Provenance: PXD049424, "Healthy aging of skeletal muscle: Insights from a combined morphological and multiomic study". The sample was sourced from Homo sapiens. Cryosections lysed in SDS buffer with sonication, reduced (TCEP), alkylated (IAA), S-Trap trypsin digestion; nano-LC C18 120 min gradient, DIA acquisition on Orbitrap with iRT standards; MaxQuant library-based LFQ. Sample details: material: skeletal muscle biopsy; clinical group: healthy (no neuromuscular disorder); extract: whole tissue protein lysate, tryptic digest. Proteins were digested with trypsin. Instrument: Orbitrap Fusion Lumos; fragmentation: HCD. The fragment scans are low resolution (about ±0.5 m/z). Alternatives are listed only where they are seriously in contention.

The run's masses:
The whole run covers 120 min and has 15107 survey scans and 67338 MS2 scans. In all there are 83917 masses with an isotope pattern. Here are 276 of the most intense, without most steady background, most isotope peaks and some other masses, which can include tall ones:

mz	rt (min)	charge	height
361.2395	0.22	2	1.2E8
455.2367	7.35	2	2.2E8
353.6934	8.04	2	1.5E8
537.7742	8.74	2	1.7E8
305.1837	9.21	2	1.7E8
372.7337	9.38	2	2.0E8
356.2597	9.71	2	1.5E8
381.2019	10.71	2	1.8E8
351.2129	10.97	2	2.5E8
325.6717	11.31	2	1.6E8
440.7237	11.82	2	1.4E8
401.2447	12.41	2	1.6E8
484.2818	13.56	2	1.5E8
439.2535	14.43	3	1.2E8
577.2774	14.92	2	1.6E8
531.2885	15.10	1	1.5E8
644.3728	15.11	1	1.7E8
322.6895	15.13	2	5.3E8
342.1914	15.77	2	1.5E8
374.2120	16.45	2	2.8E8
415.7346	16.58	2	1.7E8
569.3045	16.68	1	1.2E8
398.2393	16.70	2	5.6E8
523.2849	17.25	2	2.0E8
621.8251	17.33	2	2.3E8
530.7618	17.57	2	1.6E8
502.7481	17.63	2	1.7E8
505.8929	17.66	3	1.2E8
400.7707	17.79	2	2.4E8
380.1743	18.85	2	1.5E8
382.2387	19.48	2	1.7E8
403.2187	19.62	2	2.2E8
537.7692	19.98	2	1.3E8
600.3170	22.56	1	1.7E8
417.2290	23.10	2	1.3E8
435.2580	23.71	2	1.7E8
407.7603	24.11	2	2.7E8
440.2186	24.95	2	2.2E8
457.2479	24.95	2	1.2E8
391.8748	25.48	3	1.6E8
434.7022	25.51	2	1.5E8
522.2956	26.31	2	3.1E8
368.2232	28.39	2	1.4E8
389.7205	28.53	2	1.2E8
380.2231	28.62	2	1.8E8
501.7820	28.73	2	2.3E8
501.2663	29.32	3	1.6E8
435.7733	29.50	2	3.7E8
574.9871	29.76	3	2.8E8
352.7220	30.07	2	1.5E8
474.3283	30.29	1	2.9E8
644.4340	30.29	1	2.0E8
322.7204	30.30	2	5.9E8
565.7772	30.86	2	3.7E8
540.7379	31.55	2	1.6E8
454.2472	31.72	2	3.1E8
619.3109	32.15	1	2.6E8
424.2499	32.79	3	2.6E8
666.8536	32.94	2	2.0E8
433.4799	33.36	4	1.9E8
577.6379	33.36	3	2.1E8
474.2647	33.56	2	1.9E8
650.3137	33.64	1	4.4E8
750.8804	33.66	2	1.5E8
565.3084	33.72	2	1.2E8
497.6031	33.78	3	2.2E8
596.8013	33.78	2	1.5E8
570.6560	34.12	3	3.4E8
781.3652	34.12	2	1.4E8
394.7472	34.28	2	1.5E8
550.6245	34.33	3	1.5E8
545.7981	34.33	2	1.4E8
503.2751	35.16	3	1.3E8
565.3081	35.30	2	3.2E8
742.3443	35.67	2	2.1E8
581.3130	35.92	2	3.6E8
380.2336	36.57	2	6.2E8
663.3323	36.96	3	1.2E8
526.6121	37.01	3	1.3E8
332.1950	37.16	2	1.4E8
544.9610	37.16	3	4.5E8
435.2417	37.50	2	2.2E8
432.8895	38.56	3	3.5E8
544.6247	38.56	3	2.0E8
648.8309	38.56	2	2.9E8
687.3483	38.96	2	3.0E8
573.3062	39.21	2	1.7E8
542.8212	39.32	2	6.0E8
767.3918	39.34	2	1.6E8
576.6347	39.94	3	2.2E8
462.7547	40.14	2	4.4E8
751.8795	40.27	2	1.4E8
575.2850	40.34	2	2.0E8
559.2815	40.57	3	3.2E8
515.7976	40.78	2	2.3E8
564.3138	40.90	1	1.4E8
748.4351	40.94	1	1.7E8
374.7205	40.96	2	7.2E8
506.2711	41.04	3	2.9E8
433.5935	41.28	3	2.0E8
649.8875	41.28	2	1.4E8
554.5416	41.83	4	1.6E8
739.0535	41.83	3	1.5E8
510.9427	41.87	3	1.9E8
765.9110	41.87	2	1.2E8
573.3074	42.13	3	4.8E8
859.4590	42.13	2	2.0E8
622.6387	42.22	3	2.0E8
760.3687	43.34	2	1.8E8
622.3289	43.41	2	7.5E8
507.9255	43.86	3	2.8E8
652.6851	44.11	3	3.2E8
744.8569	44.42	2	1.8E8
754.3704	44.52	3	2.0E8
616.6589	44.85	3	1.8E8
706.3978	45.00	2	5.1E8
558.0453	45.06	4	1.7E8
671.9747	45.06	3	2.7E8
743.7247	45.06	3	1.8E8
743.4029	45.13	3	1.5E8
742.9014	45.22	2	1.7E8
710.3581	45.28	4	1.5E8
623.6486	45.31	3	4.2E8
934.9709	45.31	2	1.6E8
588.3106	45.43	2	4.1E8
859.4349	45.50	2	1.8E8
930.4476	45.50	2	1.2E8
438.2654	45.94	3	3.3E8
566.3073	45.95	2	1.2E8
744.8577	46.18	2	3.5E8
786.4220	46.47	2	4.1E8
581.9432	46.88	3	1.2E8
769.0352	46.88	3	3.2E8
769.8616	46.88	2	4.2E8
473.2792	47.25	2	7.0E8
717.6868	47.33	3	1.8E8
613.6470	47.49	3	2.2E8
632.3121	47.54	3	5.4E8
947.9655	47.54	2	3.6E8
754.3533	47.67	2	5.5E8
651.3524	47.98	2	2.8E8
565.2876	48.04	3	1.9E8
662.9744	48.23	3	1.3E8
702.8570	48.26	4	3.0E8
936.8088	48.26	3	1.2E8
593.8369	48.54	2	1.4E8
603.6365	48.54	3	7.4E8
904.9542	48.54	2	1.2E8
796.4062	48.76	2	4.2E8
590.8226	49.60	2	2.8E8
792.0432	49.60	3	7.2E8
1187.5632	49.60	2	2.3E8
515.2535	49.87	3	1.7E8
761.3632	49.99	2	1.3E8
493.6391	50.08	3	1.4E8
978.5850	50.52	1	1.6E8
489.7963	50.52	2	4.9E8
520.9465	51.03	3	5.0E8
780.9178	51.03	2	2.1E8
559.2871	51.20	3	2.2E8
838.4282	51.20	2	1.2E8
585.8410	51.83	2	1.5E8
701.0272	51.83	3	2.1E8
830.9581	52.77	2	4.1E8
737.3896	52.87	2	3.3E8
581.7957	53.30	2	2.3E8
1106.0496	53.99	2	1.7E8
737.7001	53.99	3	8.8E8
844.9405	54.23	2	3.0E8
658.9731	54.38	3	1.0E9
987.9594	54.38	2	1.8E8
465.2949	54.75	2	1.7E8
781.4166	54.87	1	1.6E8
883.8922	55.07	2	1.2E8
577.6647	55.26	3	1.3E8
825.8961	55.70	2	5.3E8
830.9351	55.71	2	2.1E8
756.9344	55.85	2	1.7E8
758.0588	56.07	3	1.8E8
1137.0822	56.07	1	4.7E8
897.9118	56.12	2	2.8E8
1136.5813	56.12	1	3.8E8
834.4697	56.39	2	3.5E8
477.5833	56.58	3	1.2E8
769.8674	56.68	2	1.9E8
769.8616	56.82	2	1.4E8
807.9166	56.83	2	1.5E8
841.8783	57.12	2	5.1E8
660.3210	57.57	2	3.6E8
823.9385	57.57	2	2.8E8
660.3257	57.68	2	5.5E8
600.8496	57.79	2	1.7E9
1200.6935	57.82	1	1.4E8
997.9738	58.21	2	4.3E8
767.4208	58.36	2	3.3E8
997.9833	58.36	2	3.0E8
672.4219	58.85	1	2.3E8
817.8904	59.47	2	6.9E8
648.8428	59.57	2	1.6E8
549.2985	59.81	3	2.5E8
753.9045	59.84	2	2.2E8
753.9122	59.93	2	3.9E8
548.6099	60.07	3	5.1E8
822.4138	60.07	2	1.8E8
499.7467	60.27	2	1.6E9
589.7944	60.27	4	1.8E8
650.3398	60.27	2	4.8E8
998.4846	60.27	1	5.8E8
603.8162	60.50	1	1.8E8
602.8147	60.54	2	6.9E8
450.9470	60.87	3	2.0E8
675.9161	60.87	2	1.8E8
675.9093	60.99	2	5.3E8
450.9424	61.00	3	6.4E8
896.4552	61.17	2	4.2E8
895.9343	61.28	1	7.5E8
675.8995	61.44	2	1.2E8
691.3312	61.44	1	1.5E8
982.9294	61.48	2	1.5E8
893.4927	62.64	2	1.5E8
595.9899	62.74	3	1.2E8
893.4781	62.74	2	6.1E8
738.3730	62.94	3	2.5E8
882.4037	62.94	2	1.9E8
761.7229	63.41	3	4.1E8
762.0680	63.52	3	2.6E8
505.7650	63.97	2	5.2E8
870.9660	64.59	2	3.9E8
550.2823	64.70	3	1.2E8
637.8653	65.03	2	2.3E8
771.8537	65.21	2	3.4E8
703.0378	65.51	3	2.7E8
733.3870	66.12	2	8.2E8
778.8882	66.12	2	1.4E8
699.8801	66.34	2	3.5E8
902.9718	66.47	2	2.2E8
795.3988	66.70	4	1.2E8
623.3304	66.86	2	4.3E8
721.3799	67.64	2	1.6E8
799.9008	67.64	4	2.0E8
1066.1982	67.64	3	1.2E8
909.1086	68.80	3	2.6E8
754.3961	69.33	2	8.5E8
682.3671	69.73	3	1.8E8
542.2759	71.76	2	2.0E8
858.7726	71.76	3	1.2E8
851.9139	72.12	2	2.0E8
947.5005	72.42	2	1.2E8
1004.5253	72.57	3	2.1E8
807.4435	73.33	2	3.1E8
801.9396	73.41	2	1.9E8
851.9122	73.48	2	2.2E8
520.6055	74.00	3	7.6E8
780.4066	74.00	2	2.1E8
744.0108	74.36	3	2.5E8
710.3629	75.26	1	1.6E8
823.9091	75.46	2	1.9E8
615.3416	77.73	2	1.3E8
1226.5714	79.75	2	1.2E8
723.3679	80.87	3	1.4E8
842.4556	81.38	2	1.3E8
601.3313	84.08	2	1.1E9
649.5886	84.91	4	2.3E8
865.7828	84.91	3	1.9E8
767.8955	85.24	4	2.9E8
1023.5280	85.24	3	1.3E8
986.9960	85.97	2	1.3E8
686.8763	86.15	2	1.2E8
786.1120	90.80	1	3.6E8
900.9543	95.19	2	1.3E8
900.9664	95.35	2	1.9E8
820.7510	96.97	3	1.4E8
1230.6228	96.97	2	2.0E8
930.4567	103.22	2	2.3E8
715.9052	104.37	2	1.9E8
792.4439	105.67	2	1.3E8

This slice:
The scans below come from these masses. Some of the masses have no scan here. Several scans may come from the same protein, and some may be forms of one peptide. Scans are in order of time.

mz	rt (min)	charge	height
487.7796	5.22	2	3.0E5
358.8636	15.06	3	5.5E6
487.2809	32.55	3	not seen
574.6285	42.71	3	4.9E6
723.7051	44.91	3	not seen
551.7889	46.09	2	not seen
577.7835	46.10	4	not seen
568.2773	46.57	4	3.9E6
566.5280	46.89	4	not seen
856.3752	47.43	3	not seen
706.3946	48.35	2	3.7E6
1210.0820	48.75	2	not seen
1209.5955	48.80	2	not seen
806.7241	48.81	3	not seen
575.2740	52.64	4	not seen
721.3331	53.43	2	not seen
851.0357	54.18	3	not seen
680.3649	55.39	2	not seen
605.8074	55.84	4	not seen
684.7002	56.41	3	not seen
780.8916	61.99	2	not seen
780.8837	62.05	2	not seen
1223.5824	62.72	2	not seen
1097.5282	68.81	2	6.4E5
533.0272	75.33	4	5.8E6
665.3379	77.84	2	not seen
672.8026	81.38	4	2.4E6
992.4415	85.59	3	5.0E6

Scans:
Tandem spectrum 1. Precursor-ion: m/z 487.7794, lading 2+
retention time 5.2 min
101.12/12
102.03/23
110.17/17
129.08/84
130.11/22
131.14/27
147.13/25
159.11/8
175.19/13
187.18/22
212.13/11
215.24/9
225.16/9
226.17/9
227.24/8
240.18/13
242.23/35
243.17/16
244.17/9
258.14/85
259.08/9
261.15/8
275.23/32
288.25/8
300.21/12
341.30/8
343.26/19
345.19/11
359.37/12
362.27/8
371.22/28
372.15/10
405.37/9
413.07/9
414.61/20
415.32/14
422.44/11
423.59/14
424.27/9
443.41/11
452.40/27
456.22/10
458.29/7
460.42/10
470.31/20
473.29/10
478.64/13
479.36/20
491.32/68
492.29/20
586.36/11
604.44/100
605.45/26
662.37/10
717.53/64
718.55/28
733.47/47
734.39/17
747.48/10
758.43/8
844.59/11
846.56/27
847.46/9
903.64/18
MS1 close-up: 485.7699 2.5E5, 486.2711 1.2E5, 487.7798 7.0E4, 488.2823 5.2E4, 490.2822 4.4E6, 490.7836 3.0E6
Sequence: AGEILSEKK
Reliability: 50%
Other candidates: AGELISEKK (50%)
Source protein: Nebulin (NEB, P20929) (or a close relative)
What each peak is (top candidate): 604.44 y5, 258.14 b3, 129.08 b2, 491.32 y4, 717.53 y6, 275.23 y2, 371.22 b4, 718.55 y6 M+1, 846.56 y7, 452.40 y8^2, 605.45 y5 M+1, 147.13 y1, 492.29 y4 M+1, 343.26 a4, 903.64 y8, 240.18 b3-H2O, 359.37 y6^2, 101.12 a2, 586.36 y5-H2O, 372.15 b4 M+1, 473.29 y4-H2O, 847.46 y7 M+1

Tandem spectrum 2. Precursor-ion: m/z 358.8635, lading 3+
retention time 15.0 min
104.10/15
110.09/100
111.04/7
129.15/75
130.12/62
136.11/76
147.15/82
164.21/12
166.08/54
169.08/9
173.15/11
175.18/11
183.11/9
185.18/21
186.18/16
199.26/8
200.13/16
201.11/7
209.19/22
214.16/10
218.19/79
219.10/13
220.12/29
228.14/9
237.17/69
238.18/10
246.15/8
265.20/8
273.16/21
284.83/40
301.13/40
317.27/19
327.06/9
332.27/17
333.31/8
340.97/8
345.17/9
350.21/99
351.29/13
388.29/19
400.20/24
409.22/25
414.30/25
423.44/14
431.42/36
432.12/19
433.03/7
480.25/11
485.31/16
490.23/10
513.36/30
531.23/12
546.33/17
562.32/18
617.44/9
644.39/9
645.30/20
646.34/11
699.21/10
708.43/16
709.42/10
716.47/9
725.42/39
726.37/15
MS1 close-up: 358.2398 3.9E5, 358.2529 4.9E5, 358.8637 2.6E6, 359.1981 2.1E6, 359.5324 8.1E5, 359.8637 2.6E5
Sequence: LVHYMNVAK
Reliability: 99%
Other candidates: nothing close
Source protein: Nebulin (NEB, P20929)
What each peak is: 110.09 imm. H, 350.21 b3, 147.15 y1, 218.19 y2, 136.11 imm. Y, 129.15 y1-H2O, 725.42 y6, 513.36 b4, 185.18 a2, 317.27 y3, 562.32 y5, 332.27 b3-H2O, 200.13 y2-H2O, 104.10 imm. M, 726.37 y6 M+1, 351.29 b3 M+1, 644.39 b5

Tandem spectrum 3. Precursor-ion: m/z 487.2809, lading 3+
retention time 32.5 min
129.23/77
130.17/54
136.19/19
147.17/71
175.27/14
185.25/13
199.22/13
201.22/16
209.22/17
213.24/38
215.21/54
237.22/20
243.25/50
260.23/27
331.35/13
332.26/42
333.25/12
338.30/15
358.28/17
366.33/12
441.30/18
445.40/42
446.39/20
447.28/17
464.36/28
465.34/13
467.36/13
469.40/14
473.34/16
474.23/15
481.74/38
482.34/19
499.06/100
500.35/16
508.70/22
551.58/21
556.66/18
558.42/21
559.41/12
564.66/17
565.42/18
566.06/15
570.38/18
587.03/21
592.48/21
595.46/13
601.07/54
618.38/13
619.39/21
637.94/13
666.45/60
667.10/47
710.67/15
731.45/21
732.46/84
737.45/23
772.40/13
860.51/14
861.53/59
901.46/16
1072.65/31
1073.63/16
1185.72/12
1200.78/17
Sequence: KGYDLRPDAIAIK
Reliability: 99%
Other candidates: nothing close
Source protein: Nebulin (NEB, P20929)
What each peak is: 499.06 y9^2, 129.23 y1-H2O, 147.17 y1, 666.45 y12^2, 601.07 b11^2, 481.74 p-H2O^3, 464.36 b4 or b8-H2O^2, 260.23 y2, 508.70 b9^2, 136.19 imm. Y, 565.42 b10^2, 556.66 y10^2 or b10-H2O^2, 358.28 b6-H2O^2, 1200.78 b11, 473.34 b8^2, 175.27 b3^2, 331.35 y3, 637.94 y11^2

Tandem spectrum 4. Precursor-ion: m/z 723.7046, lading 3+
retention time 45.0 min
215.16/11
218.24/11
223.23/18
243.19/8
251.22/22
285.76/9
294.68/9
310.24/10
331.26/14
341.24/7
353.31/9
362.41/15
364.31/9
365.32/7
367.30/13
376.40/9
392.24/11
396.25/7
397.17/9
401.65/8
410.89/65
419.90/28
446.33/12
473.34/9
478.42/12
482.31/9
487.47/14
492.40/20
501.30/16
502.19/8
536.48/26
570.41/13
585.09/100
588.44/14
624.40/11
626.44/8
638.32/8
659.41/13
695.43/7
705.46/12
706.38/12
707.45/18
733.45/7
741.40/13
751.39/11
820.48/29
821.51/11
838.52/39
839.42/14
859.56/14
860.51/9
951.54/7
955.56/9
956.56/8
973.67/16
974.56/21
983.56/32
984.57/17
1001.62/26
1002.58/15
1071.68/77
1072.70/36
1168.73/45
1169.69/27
Sequence: HILHSYSYPPDSINVDLAK
Reliability: 99%
Other candidates: nothing close
Source protein: Nebulin (NEB, P20929)
What each peak is: 585.09 y11^2, 1071.68 y10, 1168.73 y11, 838.52 b7, 1072.70 y10 M+1, 983.56 b8-H2O, 820.48 b7-H2O, 419.90 b7^2, 1169.69 y11 M+1, 1001.62 b8, 536.48 y10^2, 251.22 b2, 974.56 y9, 223.23 a2, 984.57 b8-H2O M+1, 501.30 b4 or b8^2, 1002.58 b8 M+1, 859.56 y8, 839.42 b7 M+1, 331.26 y3, 588.44 b5, 659.41 y6, 570.41 b5-H2O, 446.33 y4, 751.39 b6, 821.51 b7-H2O M+1, 218.24 y2, 473.34 a4, 294.68 b5^2, 376.40 b6^2, 860.51 y8 M+1, 364.31 b3, 733.45 b6-H2O

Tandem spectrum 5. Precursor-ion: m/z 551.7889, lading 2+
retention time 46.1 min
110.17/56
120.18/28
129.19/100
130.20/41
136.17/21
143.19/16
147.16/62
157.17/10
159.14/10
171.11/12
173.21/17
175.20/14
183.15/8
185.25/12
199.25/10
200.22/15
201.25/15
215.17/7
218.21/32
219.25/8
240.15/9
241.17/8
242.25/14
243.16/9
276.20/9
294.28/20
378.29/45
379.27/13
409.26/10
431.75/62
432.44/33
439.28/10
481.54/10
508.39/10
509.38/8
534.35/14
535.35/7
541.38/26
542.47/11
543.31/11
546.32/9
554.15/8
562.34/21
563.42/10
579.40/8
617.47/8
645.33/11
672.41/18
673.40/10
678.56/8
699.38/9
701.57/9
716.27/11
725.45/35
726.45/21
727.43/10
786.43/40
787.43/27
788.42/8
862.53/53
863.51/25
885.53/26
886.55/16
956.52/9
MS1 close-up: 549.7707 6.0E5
Against scan 2, the neutral mass is about 27.99 Da heavier. The peaks in common include that scan's y1, y2, y5 and y6. Shifted by that mass: that scan's b3 to 378.29, b4 to 541.38, b5 to 672.41.
Sequence: (fo)-LVHYMNVAK
Reliability: 85%
Other candidates: nothing close
Source protein: Nebulin (NEB, P20929)
What each peak is: 129.19 y1-H2O, 147.16 y1, 431.75 y7^2, 110.17 imm. H, 862.53 y7, 378.29 b3, 786.43 b6, 725.45 y6, 218.21 y2, 541.38 b4, 885.53 b7, 863.51 y7 M+1, 136.17 imm. Y, 562.34 y5, 726.45 y6 M+1, 672.41 b5, 886.55 b7 M+1, 200.22 y2-H2O, 379.27 b3 M+1, 542.47 b4 M+1, 673.40 b5 M+1, 563.42 y5 M+1, 481.54 y8^2, 956.52 b8

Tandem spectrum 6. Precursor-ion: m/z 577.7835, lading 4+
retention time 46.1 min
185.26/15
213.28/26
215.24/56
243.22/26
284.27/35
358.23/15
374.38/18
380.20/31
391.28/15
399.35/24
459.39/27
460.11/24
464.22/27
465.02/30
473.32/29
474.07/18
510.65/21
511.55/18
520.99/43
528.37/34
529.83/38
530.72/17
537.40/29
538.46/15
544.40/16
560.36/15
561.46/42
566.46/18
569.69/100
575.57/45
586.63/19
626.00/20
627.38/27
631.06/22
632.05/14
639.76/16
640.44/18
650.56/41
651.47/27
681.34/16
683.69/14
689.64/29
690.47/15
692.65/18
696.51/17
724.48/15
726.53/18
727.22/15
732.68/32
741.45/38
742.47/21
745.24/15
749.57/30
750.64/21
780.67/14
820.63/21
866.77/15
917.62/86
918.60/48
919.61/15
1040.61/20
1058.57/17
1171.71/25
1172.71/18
Sequence: (fo)-QSYHHYTLLPDALNVEHSR
Reliability: 80%
Other candidates: nothing close
Source protein: Nebulin (NEB, P20929), if the peptide is right
What each peak is: 569.69 y10^2, 520.99 y9^2, 561.46 b14^3, 741.45 y6, 529.83 b8^2, 528.37 y4, 732.68 y13^2, 380.20 y10^3, 473.32 b7^2, 627.38 y5, 1171.71 b9, 399.35 y3, 742.47 y6 M+1, 1040.61 y9, 626.00 y11^2 or b10-H2O^2, 586.63 b9^2, 1172.71 b9 M+1, 692.65 b11^2, 1058.57 b8, 544.40 b4, 681.34 b5

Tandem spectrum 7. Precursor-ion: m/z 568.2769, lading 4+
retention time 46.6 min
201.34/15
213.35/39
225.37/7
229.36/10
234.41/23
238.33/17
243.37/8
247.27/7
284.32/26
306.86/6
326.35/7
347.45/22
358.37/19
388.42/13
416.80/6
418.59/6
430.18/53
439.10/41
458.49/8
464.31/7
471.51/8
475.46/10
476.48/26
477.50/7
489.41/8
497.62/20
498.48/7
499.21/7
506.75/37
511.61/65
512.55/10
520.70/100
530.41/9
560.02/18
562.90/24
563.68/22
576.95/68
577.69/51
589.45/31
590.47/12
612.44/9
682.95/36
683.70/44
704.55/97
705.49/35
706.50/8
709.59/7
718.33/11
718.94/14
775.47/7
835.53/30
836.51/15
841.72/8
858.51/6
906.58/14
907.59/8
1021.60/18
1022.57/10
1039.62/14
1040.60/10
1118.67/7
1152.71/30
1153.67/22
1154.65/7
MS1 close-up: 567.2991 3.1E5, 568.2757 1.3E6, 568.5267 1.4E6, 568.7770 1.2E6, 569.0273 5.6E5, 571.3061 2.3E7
Sequence: HSLHHYTYLPDAMDLELSK
Reliability: 99%
Other candidates: nothing close
Source protein: Nebulin (NEB, P20929)
What each peak is: 520.70 b8^2, 704.55 y6, 576.95 b9^2, 511.61 y9^2, 439.10 b7^2, 682.95 b11^2 or y17^3, 705.49 y6 M+1, 589.45 y5, 1152.71 b9, 835.53 y7, 476.48 y4, 234.41 y2, 347.45 y3, 1153.67 b9 M+1, 560.02 y10^2, 1021.60 y9 or b8-H2O, 238.33 b4^2, 836.51 y7 M+1, 906.58 y8, 1039.62 b8, 388.42 b6^2, 590.47 y5 M+1, 718.33 b12^2, 1040.60 b8 M+1, 475.46 b4, 612.44 b5, 458.49 y4-H2O, 841.72 b14^2, 907.59 y8 M+1, 775.47 b6, 477.50 y4 M+1, 709.59 b12-H2O^2, 225.37 b2, 1118.67 y10, 418.59 y7^2, 858.51 b7-H2O, 306.86 b5^2

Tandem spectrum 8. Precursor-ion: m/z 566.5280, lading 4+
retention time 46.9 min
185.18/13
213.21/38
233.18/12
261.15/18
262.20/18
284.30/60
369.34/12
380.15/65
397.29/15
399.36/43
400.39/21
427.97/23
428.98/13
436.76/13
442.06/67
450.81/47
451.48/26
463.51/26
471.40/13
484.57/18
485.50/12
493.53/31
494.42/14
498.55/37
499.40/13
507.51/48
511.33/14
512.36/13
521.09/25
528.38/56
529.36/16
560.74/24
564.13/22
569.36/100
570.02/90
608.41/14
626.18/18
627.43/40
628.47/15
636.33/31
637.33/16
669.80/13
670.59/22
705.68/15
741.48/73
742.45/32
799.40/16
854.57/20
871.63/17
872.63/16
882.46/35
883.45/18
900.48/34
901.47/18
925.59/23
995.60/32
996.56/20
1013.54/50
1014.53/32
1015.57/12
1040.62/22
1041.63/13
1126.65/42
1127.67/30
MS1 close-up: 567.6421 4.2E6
Sequence: (pyro)-QSYHHYTLLPDALNVEHSR
Reliability: 99%
Other candidates: nothing close
Source protein: Nebulin (NEB, P20929)
What each peak is: 569.36 y10^2, 741.48 y6, 380.15 y10^3, 528.38 y4, 1013.54 b8, 507.51 b8^2, 450.81 b7^2, 399.36 y3, 1126.65 b9, 627.43 y5, 882.46 b7-H2O, 900.48 b7, 742.45 y6 M+1, 1014.53 b8 M+1, 636.33 b5, 1127.67 b9 M+1, 463.51 y8^2, 521.09 y9^2, 427.97 y7^2, 925.59 y8, 1040.62 y9, 564.13 b9^2, 854.57 y7, 901.47 b7 M+1, 626.18 y11^2, 529.36 y4 M+1, 637.33 b5 M+1, 799.40 b6, 705.68 b12^2, 628.47 y5 M+1, 511.33 y4-NH3, 669.80 b11^2, 1041.63 y9 M+1

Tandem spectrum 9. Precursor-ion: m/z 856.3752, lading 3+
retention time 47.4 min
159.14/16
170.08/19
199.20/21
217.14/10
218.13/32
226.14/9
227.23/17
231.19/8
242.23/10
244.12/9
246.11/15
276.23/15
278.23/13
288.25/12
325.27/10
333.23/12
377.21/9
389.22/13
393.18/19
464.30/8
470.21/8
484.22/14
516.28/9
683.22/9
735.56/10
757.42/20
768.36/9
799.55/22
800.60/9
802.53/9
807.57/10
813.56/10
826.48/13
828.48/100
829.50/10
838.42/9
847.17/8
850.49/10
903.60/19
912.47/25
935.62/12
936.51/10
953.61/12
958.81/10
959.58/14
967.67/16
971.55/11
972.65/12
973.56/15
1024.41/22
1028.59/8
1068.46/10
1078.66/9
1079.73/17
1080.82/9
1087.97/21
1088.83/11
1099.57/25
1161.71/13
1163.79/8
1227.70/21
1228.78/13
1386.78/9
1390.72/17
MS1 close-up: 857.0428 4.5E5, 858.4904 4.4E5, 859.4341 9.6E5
Sequence: NMM(ox)QIQSDNVYKEDYNNWMK
Reliability: 95%
Other candidates: nothing close
Source protein: Nebulin (NEB, P20929)
What each peak is: 218.13 a2, 1099.57 y8, 799.55 b13^2, 1227.70 y9, 1087.97 y17^2, 393.18 b3, 903.60 y14^2, 1390.72 y10, 159.14 imm. W, 967.67 y15^2, 246.11 b2, 1161.71 y18^2, 278.23 y2, 1228.78 y9 M+1, 850.49 p-H2O^3, 838.42 y6-NH3, 802.53 y12^2, 1078.66 b9, 464.30 y3

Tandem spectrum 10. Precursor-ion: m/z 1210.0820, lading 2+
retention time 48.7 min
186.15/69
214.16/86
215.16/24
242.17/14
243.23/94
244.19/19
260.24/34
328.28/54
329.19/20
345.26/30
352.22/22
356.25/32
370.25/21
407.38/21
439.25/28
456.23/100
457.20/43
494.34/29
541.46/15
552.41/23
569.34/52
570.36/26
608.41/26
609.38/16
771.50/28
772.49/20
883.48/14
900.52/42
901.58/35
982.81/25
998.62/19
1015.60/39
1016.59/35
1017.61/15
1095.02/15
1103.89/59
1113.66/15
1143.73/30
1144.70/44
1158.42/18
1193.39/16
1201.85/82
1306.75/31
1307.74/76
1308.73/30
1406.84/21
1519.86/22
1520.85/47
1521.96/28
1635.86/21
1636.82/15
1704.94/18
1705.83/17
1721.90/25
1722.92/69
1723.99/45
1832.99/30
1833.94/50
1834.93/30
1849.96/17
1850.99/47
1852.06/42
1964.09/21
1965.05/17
Sequence: NVNQIQSDN(deam)VYKDEYNSFLK
Reliability: 40%
Other candidates: NVNQIQSDNVYKDEYN(deam)SFLK (40%)
Source protein: Nebulin (NEB, P20929), if the peptide is right
What each peak is (top candidate): 456.23 b4, 214.16 b2, 186.15 a2, 1722.92 y14, 1103.89 y18^2, 328.28 b3, 569.34 b5, 1833.94 y15-NH3, 1850.99 y15, 1520.85 y12, 1723.99 y14 M+1, 900.52 y7, 1852.06 y15 M+1, 1015.60 y8, 260.24 y2, 1306.75 y10, 1143.73 y9, 1832.99 y15-H2O, 1834.93 y15-NH3 M+1, 494.34 y4, 771.50 y6, 439.25 b4-NH3, 1521.96 y12 M+1, 608.41 y5, 570.36 b5 M+1, 982.81 y16^2, 552.41 b5-NH3, 1519.86 b13, 1964.09 y16, 1635.86 y13, 407.38 y3, 1704.94 y14-H2O, 1965.05 y16 M+1, 1636.82 y13 M+1, 541.46 a5, 1113.66 b10, 883.48 y7-NH3

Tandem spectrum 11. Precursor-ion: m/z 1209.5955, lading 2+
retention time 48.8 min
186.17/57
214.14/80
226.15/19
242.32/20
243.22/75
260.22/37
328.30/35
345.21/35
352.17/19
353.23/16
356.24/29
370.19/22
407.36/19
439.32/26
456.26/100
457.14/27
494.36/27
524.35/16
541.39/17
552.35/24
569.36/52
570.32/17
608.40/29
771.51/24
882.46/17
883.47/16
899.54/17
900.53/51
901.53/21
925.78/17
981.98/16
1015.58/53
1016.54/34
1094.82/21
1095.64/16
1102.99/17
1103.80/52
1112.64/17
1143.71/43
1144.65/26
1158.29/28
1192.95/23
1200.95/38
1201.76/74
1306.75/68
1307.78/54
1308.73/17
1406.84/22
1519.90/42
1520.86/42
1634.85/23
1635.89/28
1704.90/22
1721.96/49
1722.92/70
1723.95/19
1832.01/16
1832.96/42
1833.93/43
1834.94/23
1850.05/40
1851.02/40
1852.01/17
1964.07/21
Sequence: NVNQIQSDNVYKDEYNSFLK
Reliability: 90%
Other candidates: nothing close
Source protein: Nebulin (NEB, P20929)
What each peak is: 456.26 b4, 214.14 b2, 1306.75 y10, 186.17 a2, 1307.78 y10 M+1, 1015.58 y8, 569.36 b5, 900.53 y7, 1721.96 y14, 1143.71 y9, 1833.93 y15-NH3 M+1, 1832.96 y15-NH3, 1519.90 y12, 1520.86 y12 M+1, 1851.02 y15 M+1, 1850.05 y15, 1200.95 p-H2O^2, 260.22 y2, 328.30 b3, 1016.54 y8 M+1, 608.40 y5, 1635.89 y13 M+1, 457.14 b4 M+1, 494.36 y4, 1144.65 y9 M+1, 439.32 b4-NH3, 771.51 y6, 552.35 b5-NH3, 1634.85 y13, 1704.90 y14-NH3, 901.53 y7 M+1, 242.32 y2-H2O, 407.36 y3, 1102.99 y18^2, 570.32 b5 M+1, 882.46 b8-NH3, 1112.64 b10, 925.78 y15^2, 899.54 b8, 541.39 a5, 981.98 y16^2, 1832.01 y15-H2O

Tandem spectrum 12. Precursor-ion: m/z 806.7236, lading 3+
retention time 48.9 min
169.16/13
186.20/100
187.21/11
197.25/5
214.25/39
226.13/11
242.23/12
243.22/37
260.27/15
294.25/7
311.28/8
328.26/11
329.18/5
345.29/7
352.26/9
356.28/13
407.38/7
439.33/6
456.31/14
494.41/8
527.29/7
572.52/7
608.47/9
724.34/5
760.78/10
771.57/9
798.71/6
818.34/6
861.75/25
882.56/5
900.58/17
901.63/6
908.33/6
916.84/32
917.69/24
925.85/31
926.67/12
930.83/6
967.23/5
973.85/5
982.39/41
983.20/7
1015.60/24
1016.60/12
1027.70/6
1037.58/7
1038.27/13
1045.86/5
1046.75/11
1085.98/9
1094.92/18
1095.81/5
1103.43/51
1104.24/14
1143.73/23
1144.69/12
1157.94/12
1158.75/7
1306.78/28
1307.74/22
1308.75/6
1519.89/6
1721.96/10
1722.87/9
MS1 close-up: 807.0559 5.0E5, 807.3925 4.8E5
Same neutral mass as scan 11, at another charge and at about the same time. The peaks in common include that scan's y8, y9, y10, y12, y14, y15^2, y16^2 and y18^2.
Sequence: NVNQIQSDNVYKDEYNSFLK
Reliability: 99%
Other candidates: nothing close
Source protein: Nebulin (NEB, P20929)
What each peak is: 186.20 a2, 1103.43 y18^2, 982.39 y16^2, 214.25 b2, 243.22 y2-NH3, 925.85 y15^2, 1306.78 y10, 861.75 y14^2, 1015.60 y8, 1143.73 y9, 1307.74 y10 M+1, 900.58 y7, 260.27 y2, 456.31 b4, 1144.69 y9 M+1, 242.23 y2-H2O, 1016.60 y8 M+1, 328.26 b3, 760.78 y12^2, 1721.96 y14, 1722.87 y14 M+1, 771.57 y6, 608.47 y5, 494.41 y4, 311.28 b3-NH3, 407.38 y3, 572.52 y9^2, 439.33 b4-NH3, 818.34 y13^2, 1519.89 y12, 901.63 y7 M+1, 197.25 b2-NH3

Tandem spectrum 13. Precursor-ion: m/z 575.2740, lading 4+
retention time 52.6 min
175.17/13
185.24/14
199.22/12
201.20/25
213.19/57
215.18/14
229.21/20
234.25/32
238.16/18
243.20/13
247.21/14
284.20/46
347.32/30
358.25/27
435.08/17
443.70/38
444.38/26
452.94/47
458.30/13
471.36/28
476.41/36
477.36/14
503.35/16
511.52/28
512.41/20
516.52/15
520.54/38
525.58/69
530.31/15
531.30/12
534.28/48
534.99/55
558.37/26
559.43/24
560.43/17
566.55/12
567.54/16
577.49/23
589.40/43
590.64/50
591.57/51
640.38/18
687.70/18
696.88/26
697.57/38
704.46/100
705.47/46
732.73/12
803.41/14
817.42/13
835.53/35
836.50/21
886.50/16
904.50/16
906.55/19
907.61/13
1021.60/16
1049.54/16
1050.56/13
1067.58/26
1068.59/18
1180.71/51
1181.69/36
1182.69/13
Against scan 7, this peptide measures about 27.99 Da heavier. Recurring here: scan 7's y2, y3, y4, y5, y6, y7, y8 and y9^2. Shifted by that mass, divided by the ion's charge: scan 7's b4 to 503.35, b5 to 640.38, b6 to 803.41, b7^2 to 452.94, b8 to 1067.58.
Sequence: (fo)-HSLHHYTYLPDAMDLELSK
Reliability: 75%
Other candidates: HS(fo)LHHYTYLPDAMDLELSK (5%)
Source protein: Nebulin (NEB, P20929), if the peptide is right
What each peak is (top candidate): 704.46 y6, 1180.71 b9, 590.64 b9^2, 534.28 b8^2, 452.94 b7^2, 705.47 y6 M+1, 589.40 y5, 476.41 y4, 1181.69 b9 M+1, 835.53 y7, 234.25 y2, 347.32 y3, 511.52 y9^2, 1067.58 b8, 696.88 b11^2, 836.50 y7 M+1, 906.55 y8, 640.38 b5, 1068.59 b8 M+1, 1021.60 y9, 904.50 b7, 503.35 b4, 886.50 b7-H2O, 1049.54 b8-H2O, 477.36 y4 M+1, 803.41 b6, 1050.56 b8-H2O M+1, 907.61 y8 M+1, 732.73 b12^2

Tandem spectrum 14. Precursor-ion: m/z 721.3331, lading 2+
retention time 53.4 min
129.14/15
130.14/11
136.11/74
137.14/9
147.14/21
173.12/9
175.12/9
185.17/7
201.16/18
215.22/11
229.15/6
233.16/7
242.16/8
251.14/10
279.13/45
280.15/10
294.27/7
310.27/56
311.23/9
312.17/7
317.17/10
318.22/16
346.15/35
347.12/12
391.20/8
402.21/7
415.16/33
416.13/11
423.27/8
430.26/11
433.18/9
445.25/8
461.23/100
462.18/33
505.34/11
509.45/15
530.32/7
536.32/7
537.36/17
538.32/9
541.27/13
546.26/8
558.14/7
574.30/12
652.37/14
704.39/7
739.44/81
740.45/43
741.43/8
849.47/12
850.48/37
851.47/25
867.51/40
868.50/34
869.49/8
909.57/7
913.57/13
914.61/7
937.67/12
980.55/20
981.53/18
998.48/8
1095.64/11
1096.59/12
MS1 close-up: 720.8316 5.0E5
Sequence: N(deam)AM(ox)QIQSDNLYK
Reliability: 75%
Other candidates: NAM(ox)Q(deam)IQSDNLYK (20%)
Source protein: Nebulin (NEB, P20929)
What each peak is (top candidate): 739.44 y6, 136.11 imm. Y, 310.27 y2, 740.45 y6 M+1, 867.51 y7, 850.48 y7-NH3, 851.47 y7-NH3 M+1, 147.14 y1, 980.55 y8, 537.36 y4, 129.14 y1-H2O, 652.37 y5, 849.47 y7-H2O, 317.17 b3-NH3, 445.25 b4-NH3, 423.27 y3, 558.14 b5-NH3

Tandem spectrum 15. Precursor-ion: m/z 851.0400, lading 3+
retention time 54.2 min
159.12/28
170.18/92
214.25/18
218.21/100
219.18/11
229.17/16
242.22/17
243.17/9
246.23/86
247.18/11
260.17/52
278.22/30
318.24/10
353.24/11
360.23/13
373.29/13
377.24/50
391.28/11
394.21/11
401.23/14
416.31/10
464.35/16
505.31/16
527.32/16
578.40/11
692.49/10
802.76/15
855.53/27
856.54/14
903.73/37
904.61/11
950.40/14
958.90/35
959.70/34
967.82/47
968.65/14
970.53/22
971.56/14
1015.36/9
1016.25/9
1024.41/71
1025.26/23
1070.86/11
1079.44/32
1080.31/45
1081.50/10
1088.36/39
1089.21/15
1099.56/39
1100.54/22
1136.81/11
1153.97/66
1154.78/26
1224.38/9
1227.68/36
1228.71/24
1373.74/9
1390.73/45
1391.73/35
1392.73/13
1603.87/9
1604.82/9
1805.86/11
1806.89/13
Compared with scan 9, the neutral mass is about 16.01 Da lighter. Recurring here: that scan's y3, y8, y9, y10, y12^2, y14^2, y15^2 and y17^2. Shifted by that mass, divided by the ion's charge: that scan's b3 to 377.24, y18^2 to 1153.97.
Sequence: NMMQIQSDNVYKEDYNNWMK
Reliability: 99%
Other candidates: nothing close
Source protein: Nebulin (NEB, P20929)
What each peak is: 218.21 a2, 246.23 b2, 1024.41 y16^2, 1153.97 y18^2, 260.17 y2-H2O, 377.24 b3, 967.82 y15^2, 1390.73 y10, 1088.36 y17^2, 1099.56 y8, 903.73 y14^2, 1227.68 y9, 1391.73 y10 M+1, 278.22 y2, 159.12 imm. W, 855.53 y6, 1228.71 y9 M+1, 1100.54 y8 M+1, 970.53 y7, 464.35 y3, 505.31 b4, 229.17 b2-NH3, 802.76 y12^2, 856.54 y6 M+1, 971.56 y7 M+1, 1806.89 y14 M+1, 360.23 b3-NH3, 1805.86 y14, 578.40 y4, 692.49 y5, 1603.87 y12, 1604.82 y12 M+1

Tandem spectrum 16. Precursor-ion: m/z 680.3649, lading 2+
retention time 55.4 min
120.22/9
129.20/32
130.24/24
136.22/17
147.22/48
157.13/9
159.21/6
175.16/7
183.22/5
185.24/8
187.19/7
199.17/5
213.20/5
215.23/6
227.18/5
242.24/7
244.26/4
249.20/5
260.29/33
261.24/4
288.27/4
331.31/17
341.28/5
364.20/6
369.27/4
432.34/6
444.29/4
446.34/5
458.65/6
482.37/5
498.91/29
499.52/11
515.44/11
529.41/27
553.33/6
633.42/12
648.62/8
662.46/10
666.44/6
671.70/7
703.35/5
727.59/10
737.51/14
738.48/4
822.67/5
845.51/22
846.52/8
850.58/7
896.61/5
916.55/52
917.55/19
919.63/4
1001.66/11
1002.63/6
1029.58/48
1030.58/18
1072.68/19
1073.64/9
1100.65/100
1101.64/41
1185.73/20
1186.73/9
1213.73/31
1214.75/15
Compared with scan 3, the neutral mass is about 100.11 Da lighter. Shared peaks include that scan's y1, y2, y3 and y9^2. Shifted by that mass: that scan's b11 to 1100.65 (b10 here).
Sequence: (fo)-GYDLRPDAIAIK
Reliability: 75%
Other candidates: nothing close
Source protein: Nebulin (NEB, P20929), if the peptide is right
What each peak is: 1100.65 b10, 916.55 b8, 1029.58 b9, 147.22 y1, 1101.64 b10 M+1, 260.29 y2, 129.20 y1-H2O, 1213.73 b11, 498.91 y9^2, 845.51 b7, 1185.73 a11, 917.55 b8 M+1, 1072.68 a10, 1030.58 b9 M+1, 331.31 y3, 136.22 imm. Y, 1214.75 b11 M+1, 633.42 b5, 515.44 y5, 727.59 y7, 846.52 b7 M+1, 671.70 p-H2O^2, 242.24 y2-H2O, 364.20 b3, 249.20 b2, 444.29 y4

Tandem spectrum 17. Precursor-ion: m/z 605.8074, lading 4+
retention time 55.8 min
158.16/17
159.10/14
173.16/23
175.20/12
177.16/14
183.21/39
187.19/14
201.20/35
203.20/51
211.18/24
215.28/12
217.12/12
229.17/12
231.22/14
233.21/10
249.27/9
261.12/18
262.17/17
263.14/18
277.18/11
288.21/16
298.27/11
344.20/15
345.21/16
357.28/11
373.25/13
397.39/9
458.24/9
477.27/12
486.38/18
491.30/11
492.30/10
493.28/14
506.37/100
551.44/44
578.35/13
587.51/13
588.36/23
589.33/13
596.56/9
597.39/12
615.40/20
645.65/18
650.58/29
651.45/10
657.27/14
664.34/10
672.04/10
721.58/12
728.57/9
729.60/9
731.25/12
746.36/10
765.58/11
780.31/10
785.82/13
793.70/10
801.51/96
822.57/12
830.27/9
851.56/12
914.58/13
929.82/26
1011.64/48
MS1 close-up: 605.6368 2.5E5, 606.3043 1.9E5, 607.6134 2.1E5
Sequence: MVGFQSLQDDPKLVHYMNVAK
Reliability: 85%
Other candidates: nothing close
Source protein: Nebulin (NEB, P20929)
What each peak is: 203.20 a2, 201.20 y2-NH3, 650.58 y11^2, 929.82 y16^2 or b16^2, 288.21 b3, 231.22 b2, 765.58 y13^2, 746.36 b7-NH3

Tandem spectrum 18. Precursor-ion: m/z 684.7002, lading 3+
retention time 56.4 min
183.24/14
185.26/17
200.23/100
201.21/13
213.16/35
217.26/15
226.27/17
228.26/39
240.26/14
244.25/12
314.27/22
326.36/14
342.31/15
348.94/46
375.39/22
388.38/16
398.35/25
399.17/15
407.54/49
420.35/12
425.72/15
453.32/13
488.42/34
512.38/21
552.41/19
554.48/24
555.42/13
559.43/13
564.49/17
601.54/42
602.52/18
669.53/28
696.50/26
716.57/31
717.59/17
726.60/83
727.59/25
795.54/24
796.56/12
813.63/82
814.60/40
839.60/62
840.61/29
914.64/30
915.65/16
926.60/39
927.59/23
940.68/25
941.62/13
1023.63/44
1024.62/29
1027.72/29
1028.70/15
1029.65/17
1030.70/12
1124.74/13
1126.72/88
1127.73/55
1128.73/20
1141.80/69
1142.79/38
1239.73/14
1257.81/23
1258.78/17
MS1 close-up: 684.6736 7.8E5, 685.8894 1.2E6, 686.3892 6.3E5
Sequence: DKTTIHVMPDTPDILLSR
Reliability: 99%
Other candidates: nothing close
Source protein: Nebulin (NEB, P20929)
What each peak is: 1126.72 y10, 726.60 b13^2, 813.63 y7, 839.60 b15^2, 1127.73 y10 M+1, 407.54 y7^2, 348.94 b6^2, 1023.63 b9, 601.54 y5, 814.60 y7 M+1, 926.60 b8, 488.42 y4, 716.57 y6, 914.64 y8, 1024.62 b9 M+1, 696.50 b6, 398.35 b7^2, 795.54 b7 or y7-H2O, 1257.81 y11, 927.59 b8 M+1, 375.39 y3, 512.38 b9^2, 602.52 y5 M+1, 1029.65 y9, 226.27 b2-H2O, 1258.78 y11 M+1, 717.59 y6 M+1, 915.65 y8 M+1, 1239.73 b11, 559.43 b5, 244.25 b2, 1030.70 y9 M+1

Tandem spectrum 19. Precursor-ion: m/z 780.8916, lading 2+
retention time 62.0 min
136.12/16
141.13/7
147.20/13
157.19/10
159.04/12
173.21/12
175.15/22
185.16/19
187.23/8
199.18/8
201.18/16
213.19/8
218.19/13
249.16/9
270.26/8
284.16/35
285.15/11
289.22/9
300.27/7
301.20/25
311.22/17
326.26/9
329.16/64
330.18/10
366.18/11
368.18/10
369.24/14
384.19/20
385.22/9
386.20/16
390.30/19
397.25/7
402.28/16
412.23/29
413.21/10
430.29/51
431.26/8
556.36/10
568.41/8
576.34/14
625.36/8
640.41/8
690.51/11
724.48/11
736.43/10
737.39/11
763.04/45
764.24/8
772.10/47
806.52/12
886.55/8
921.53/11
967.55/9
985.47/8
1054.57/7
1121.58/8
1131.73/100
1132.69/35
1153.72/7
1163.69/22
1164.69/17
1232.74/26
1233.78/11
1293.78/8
Sequence: (fo)-YHTPLDMVSVTAAK
Reliability: 85%
Other candidates: nothing close
Source protein: Nebulin (NEB, P20929)
What each peak is: 1131.73 y11, 329.16 b2, 430.29 b3, 772.10 p-H2O^2, 1132.69 y11 M+1, 412.23 b3-H2O, 1232.74 y12, 301.20 a2, 390.30 y4, 311.22 b2-H2O, 402.28 a3, 136.12 imm. Y, 201.18 y2-NH3, 576.34 y6, 147.20 y1, 218.19 y2, 806.52 y8, 737.39 b6-H2O, 1233.78 y12 M+1, 921.53 y9, 413.21 b3-H2O M+1, 967.55 b8-H2O, 289.22 y3, 431.26 b3 M+1, 886.55 b7, 640.41 b5, 985.47 b8, 1153.72 b10-H2O, 1054.57 b9-H2O

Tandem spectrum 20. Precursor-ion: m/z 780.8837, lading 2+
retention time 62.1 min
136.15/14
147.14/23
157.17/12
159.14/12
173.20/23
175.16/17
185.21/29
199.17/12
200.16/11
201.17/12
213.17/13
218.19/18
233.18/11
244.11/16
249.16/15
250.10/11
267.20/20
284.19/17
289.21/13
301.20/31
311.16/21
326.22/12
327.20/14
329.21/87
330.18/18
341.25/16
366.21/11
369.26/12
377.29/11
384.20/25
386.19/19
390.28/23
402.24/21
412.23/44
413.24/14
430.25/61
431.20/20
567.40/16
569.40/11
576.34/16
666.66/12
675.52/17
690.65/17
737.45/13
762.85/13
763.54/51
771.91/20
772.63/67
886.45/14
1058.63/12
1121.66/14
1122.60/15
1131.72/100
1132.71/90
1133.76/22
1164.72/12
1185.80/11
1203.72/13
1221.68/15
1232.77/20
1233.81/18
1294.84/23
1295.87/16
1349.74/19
Same precursor as scan 19 and at about the same time. The peaks in common include scan 19's b7, y1, y2, y3, y4, y6, y11 and y12.
Sequence: (fo)-YHTPLDMVSVTAAK
Reliability: 90%
Other candidates: nothing close
Source protein: Nebulin (NEB, P20929)
What each peak is: 1131.72 y11, 1132.71 y11 M+1, 329.21 b2, 430.25 b3, 412.23 b3-H2O, 301.20 a2, 390.28 y4, 147.14 y1, 402.24 a3, 311.16 b2-H2O, 431.20 b3 M+1, 1232.77 y12, 771.91 p-H2O^2, 1233.81 y12 M+1, 218.19 y2, 675.52 y7, 576.34 y6, 136.15 imm. Y, 886.45 b7, 413.24 b3-H2O M+1, 289.21 y3, 737.45 b6-H2O, 201.17 y2-NH3

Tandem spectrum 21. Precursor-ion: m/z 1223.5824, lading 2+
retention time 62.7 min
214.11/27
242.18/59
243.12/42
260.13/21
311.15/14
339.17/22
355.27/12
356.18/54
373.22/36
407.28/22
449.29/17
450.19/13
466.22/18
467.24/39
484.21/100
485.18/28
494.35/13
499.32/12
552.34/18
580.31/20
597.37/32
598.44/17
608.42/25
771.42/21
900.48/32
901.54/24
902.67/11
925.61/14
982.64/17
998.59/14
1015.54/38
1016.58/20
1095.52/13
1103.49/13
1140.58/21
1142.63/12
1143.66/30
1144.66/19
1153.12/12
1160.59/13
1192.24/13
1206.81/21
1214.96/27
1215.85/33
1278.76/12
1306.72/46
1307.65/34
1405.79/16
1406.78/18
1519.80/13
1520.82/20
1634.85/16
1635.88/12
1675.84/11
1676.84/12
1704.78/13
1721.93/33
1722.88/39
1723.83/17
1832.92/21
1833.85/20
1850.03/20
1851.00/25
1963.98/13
Relative to scan 11, the neutral mass is about 27.97 Da heavier. Shared peaks include that scan's y8, y9, y10, y12, y13, y14, y15 and y15^2. Moved by the same mass: that scan's b2 to 242.18, b3 to 356.18, b4 to 484.21, b5 to 597.37, b10 to 1140.58.
Sequence: (fo)-NVNQIQSDNVYKDEYNSFLK
Reliability: 70%
Other candidates: nothing close
Source protein: Nebulin (NEB, P20929), if the peptide is right
What each peak is: 484.21 b4, 242.18 b2, 356.18 b3, 1306.72 y10, 467.24 b4-NH3, 1722.88 y14 M+1, 1015.54 y8, 1307.65 y10 M+1, 1721.93 y14, 597.37 b5, 900.48 y7, 1143.66 y9, 485.18 b4 M+1, 1214.96 p-H2O^2, 214.11 a2, 1851.00 y15 M+1, 608.42 y5, 407.28 y3, 339.17 b3-NH3, 260.13 y2, 1140.58 b10, 771.42 y6, 1832.92 y15-NH3, 1850.03 y15, 1833.85 y15-NH3 M+1, 1016.58 y8 M+1, 580.31 b5-NH3, 1144.66 y9 M+1, 466.22 b4-H2O, 598.44 b5 M+1, 1634.85 y13, 1405.79 y11, 925.61 y15^2, 998.59 y8-NH3, 494.35 y4, 1519.80 y12, 1704.78 y14-NH3, 1635.88 y13 M+1, 1676.84 b14 M+1, 1675.84 b14

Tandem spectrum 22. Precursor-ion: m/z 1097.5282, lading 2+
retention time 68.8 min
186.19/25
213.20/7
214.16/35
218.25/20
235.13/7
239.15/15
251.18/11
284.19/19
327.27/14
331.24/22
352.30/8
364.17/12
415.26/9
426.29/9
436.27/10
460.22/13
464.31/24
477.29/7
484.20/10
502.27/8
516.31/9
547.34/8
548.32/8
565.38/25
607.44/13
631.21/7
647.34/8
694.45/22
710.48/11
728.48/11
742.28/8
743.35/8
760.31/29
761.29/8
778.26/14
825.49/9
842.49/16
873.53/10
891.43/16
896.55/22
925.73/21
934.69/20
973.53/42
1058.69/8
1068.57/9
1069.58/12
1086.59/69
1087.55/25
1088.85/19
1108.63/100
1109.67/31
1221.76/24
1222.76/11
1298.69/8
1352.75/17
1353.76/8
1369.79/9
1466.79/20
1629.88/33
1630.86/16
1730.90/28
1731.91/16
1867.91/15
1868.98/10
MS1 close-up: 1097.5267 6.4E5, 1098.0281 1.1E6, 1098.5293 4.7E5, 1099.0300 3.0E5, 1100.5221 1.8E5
Sequence: NVIHTYNMLPDAMSFELAK
Reliability: 90%
Other candidates: nothing close
Source protein: Nebulin (NEB, P20929)
What each peak is: 1108.63 y10, 1086.59 b9, 973.53 b8, 214.16 b2, 1629.88 y14, 1109.67 y10 M+1, 1730.90 y15, 1087.55 b9 M+1, 565.38 b5, 186.19 a2, 464.31 b4, 1221.76 y11, 896.55 y8, 694.45 y6, 331.24 y3, 925.73 y16-H2O^2, 218.25 y2, 1466.79 y13, 934.69 y16^2, 1088.85 p-H2O^2, 1352.75 y12, 842.49 b7, 1630.86 y14 M+1, 1731.91 y15 M+1, 1867.91 y16, 327.27 b3, 607.44 y5, 460.22 y4, 1069.58 b9-NH3, 1222.76 y11 M+1, 710.48 b6-H2O, 728.48 b6, 1868.98 y16 M+1, 436.27 a4, 1369.79 b12, 825.49 y7 or b7-NH3, 1068.57 b9-H2O, 547.34 b5-H2O, 1353.76 y12 M+1, 1298.69 b11

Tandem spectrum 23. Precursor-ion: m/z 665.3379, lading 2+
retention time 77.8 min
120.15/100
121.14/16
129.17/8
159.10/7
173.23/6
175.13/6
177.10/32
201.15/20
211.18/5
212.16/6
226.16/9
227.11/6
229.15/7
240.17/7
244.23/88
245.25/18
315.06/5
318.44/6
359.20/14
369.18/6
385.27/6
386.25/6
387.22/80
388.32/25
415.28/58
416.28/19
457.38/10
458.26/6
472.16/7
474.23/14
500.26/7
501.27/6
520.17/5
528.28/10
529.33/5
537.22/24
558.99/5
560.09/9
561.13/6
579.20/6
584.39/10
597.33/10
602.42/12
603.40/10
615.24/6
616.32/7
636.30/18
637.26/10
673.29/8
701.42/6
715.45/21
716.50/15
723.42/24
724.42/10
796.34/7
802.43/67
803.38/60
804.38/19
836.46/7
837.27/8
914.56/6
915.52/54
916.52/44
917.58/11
Sequence: (pyro)-QVGFLSLQDDPK
Reliability: 99%
Other candidates: nothing close
Source protein: Nebulin (NEB, P20929)
What each peak is: 120.15 imm. F, 244.23 y2, 387.22 a4, 802.43 y7, 415.28 b4, 915.52 y8, 715.45 y6, 416.28 b4 M+1, 474.23 y4, 359.20 y3, 602.42 y5, 597.33 b6-H2O, 584.39 y5-H2O, 528.28 b5, 226.16 y2-H2O, 129.17 y1-H2O, 500.26 a5, 240.17 a3, 615.24 b6, 211.18 b2

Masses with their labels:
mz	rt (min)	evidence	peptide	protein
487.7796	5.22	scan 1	AGEILSEKK (I or L uncertain)	NEB (or a close relative)
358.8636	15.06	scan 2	LVHYMNVAK	NEB
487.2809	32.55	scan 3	KGYDLRPDAIAIK	NEB
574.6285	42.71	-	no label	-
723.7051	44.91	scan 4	HILHSYSYPPDSINVDLAK	NEB
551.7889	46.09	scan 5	(fo)-LVHYMNVAK	NEB
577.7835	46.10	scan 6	(fo)-QSYHHYTLLPDALNVEHSR (uncertain)	NEB, if the peptide is right
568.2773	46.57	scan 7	HSLHHYTYLPDAMDLELSK	NEB
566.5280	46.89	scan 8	(pyro)-QSYHHYTLLPDALNVEHSR	NEB
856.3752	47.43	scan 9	NMM(ox)QIQSDNVYKEDYNNWMK	NEB
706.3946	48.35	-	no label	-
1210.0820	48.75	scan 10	NVNQIQSDN(deam)VYKDEYNSFLK (only a guess)	NEB, if the peptide is right
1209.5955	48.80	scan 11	NVNQIQSDNVYKDEYNSFLK	NEB
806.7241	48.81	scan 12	NVNQIQSDNVYKDEYNSFLK	NEB
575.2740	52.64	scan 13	(fo)-HSLHHYTYLPDAMDLELSK (uncertain)	NEB, if the peptide is right
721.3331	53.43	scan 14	N(deam)AM(ox)QIQSDNLYK (site uncertain)	NEB
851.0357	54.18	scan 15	NMMQIQSDNVYKEDYNNWMK	NEB
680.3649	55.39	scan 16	(fo)-GYDLRPDAIAIK (uncertain)	NEB, if the peptide is right
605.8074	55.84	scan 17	MVGFQSLQDDPKLVHYMNVAK	NEB
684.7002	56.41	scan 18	DKTTIHVMPDTPDILLSR	NEB
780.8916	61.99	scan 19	(fo)-YHTPLDMVSVTAAK	NEB
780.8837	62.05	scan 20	(fo)-YHTPLDMVSVTAAK	NEB
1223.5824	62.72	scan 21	(fo)-NVNQIQSDNVYKDEYNSFLK (uncertain)	NEB, if the peptide is right
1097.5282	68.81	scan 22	NVIHTYNMLPDAMSFELAK	NEB
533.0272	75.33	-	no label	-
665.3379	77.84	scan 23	(pyro)-QVGFLSLQDDPK	NEB
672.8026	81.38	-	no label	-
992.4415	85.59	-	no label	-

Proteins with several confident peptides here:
- Scans 1, 2, 3, 4, 5, 7, 8, 9, 11, 12, 14, 15, 17, 18, 19, 20, 22 and 23: 14 peptides of Nebulin (NEB, P20929). These scans cover residues 919-937, 1099-1119, 1163-1201, 1426-1445, 1587-1598, 1625-1638, 1651-1681, 1707-1715, 1756-1773, 1794-1806 and 1895-1913 of its 8525 residues. 1 of the peptides could also come from a close relative. Scans 6, 10, 13, 16 and 21 may belong here too.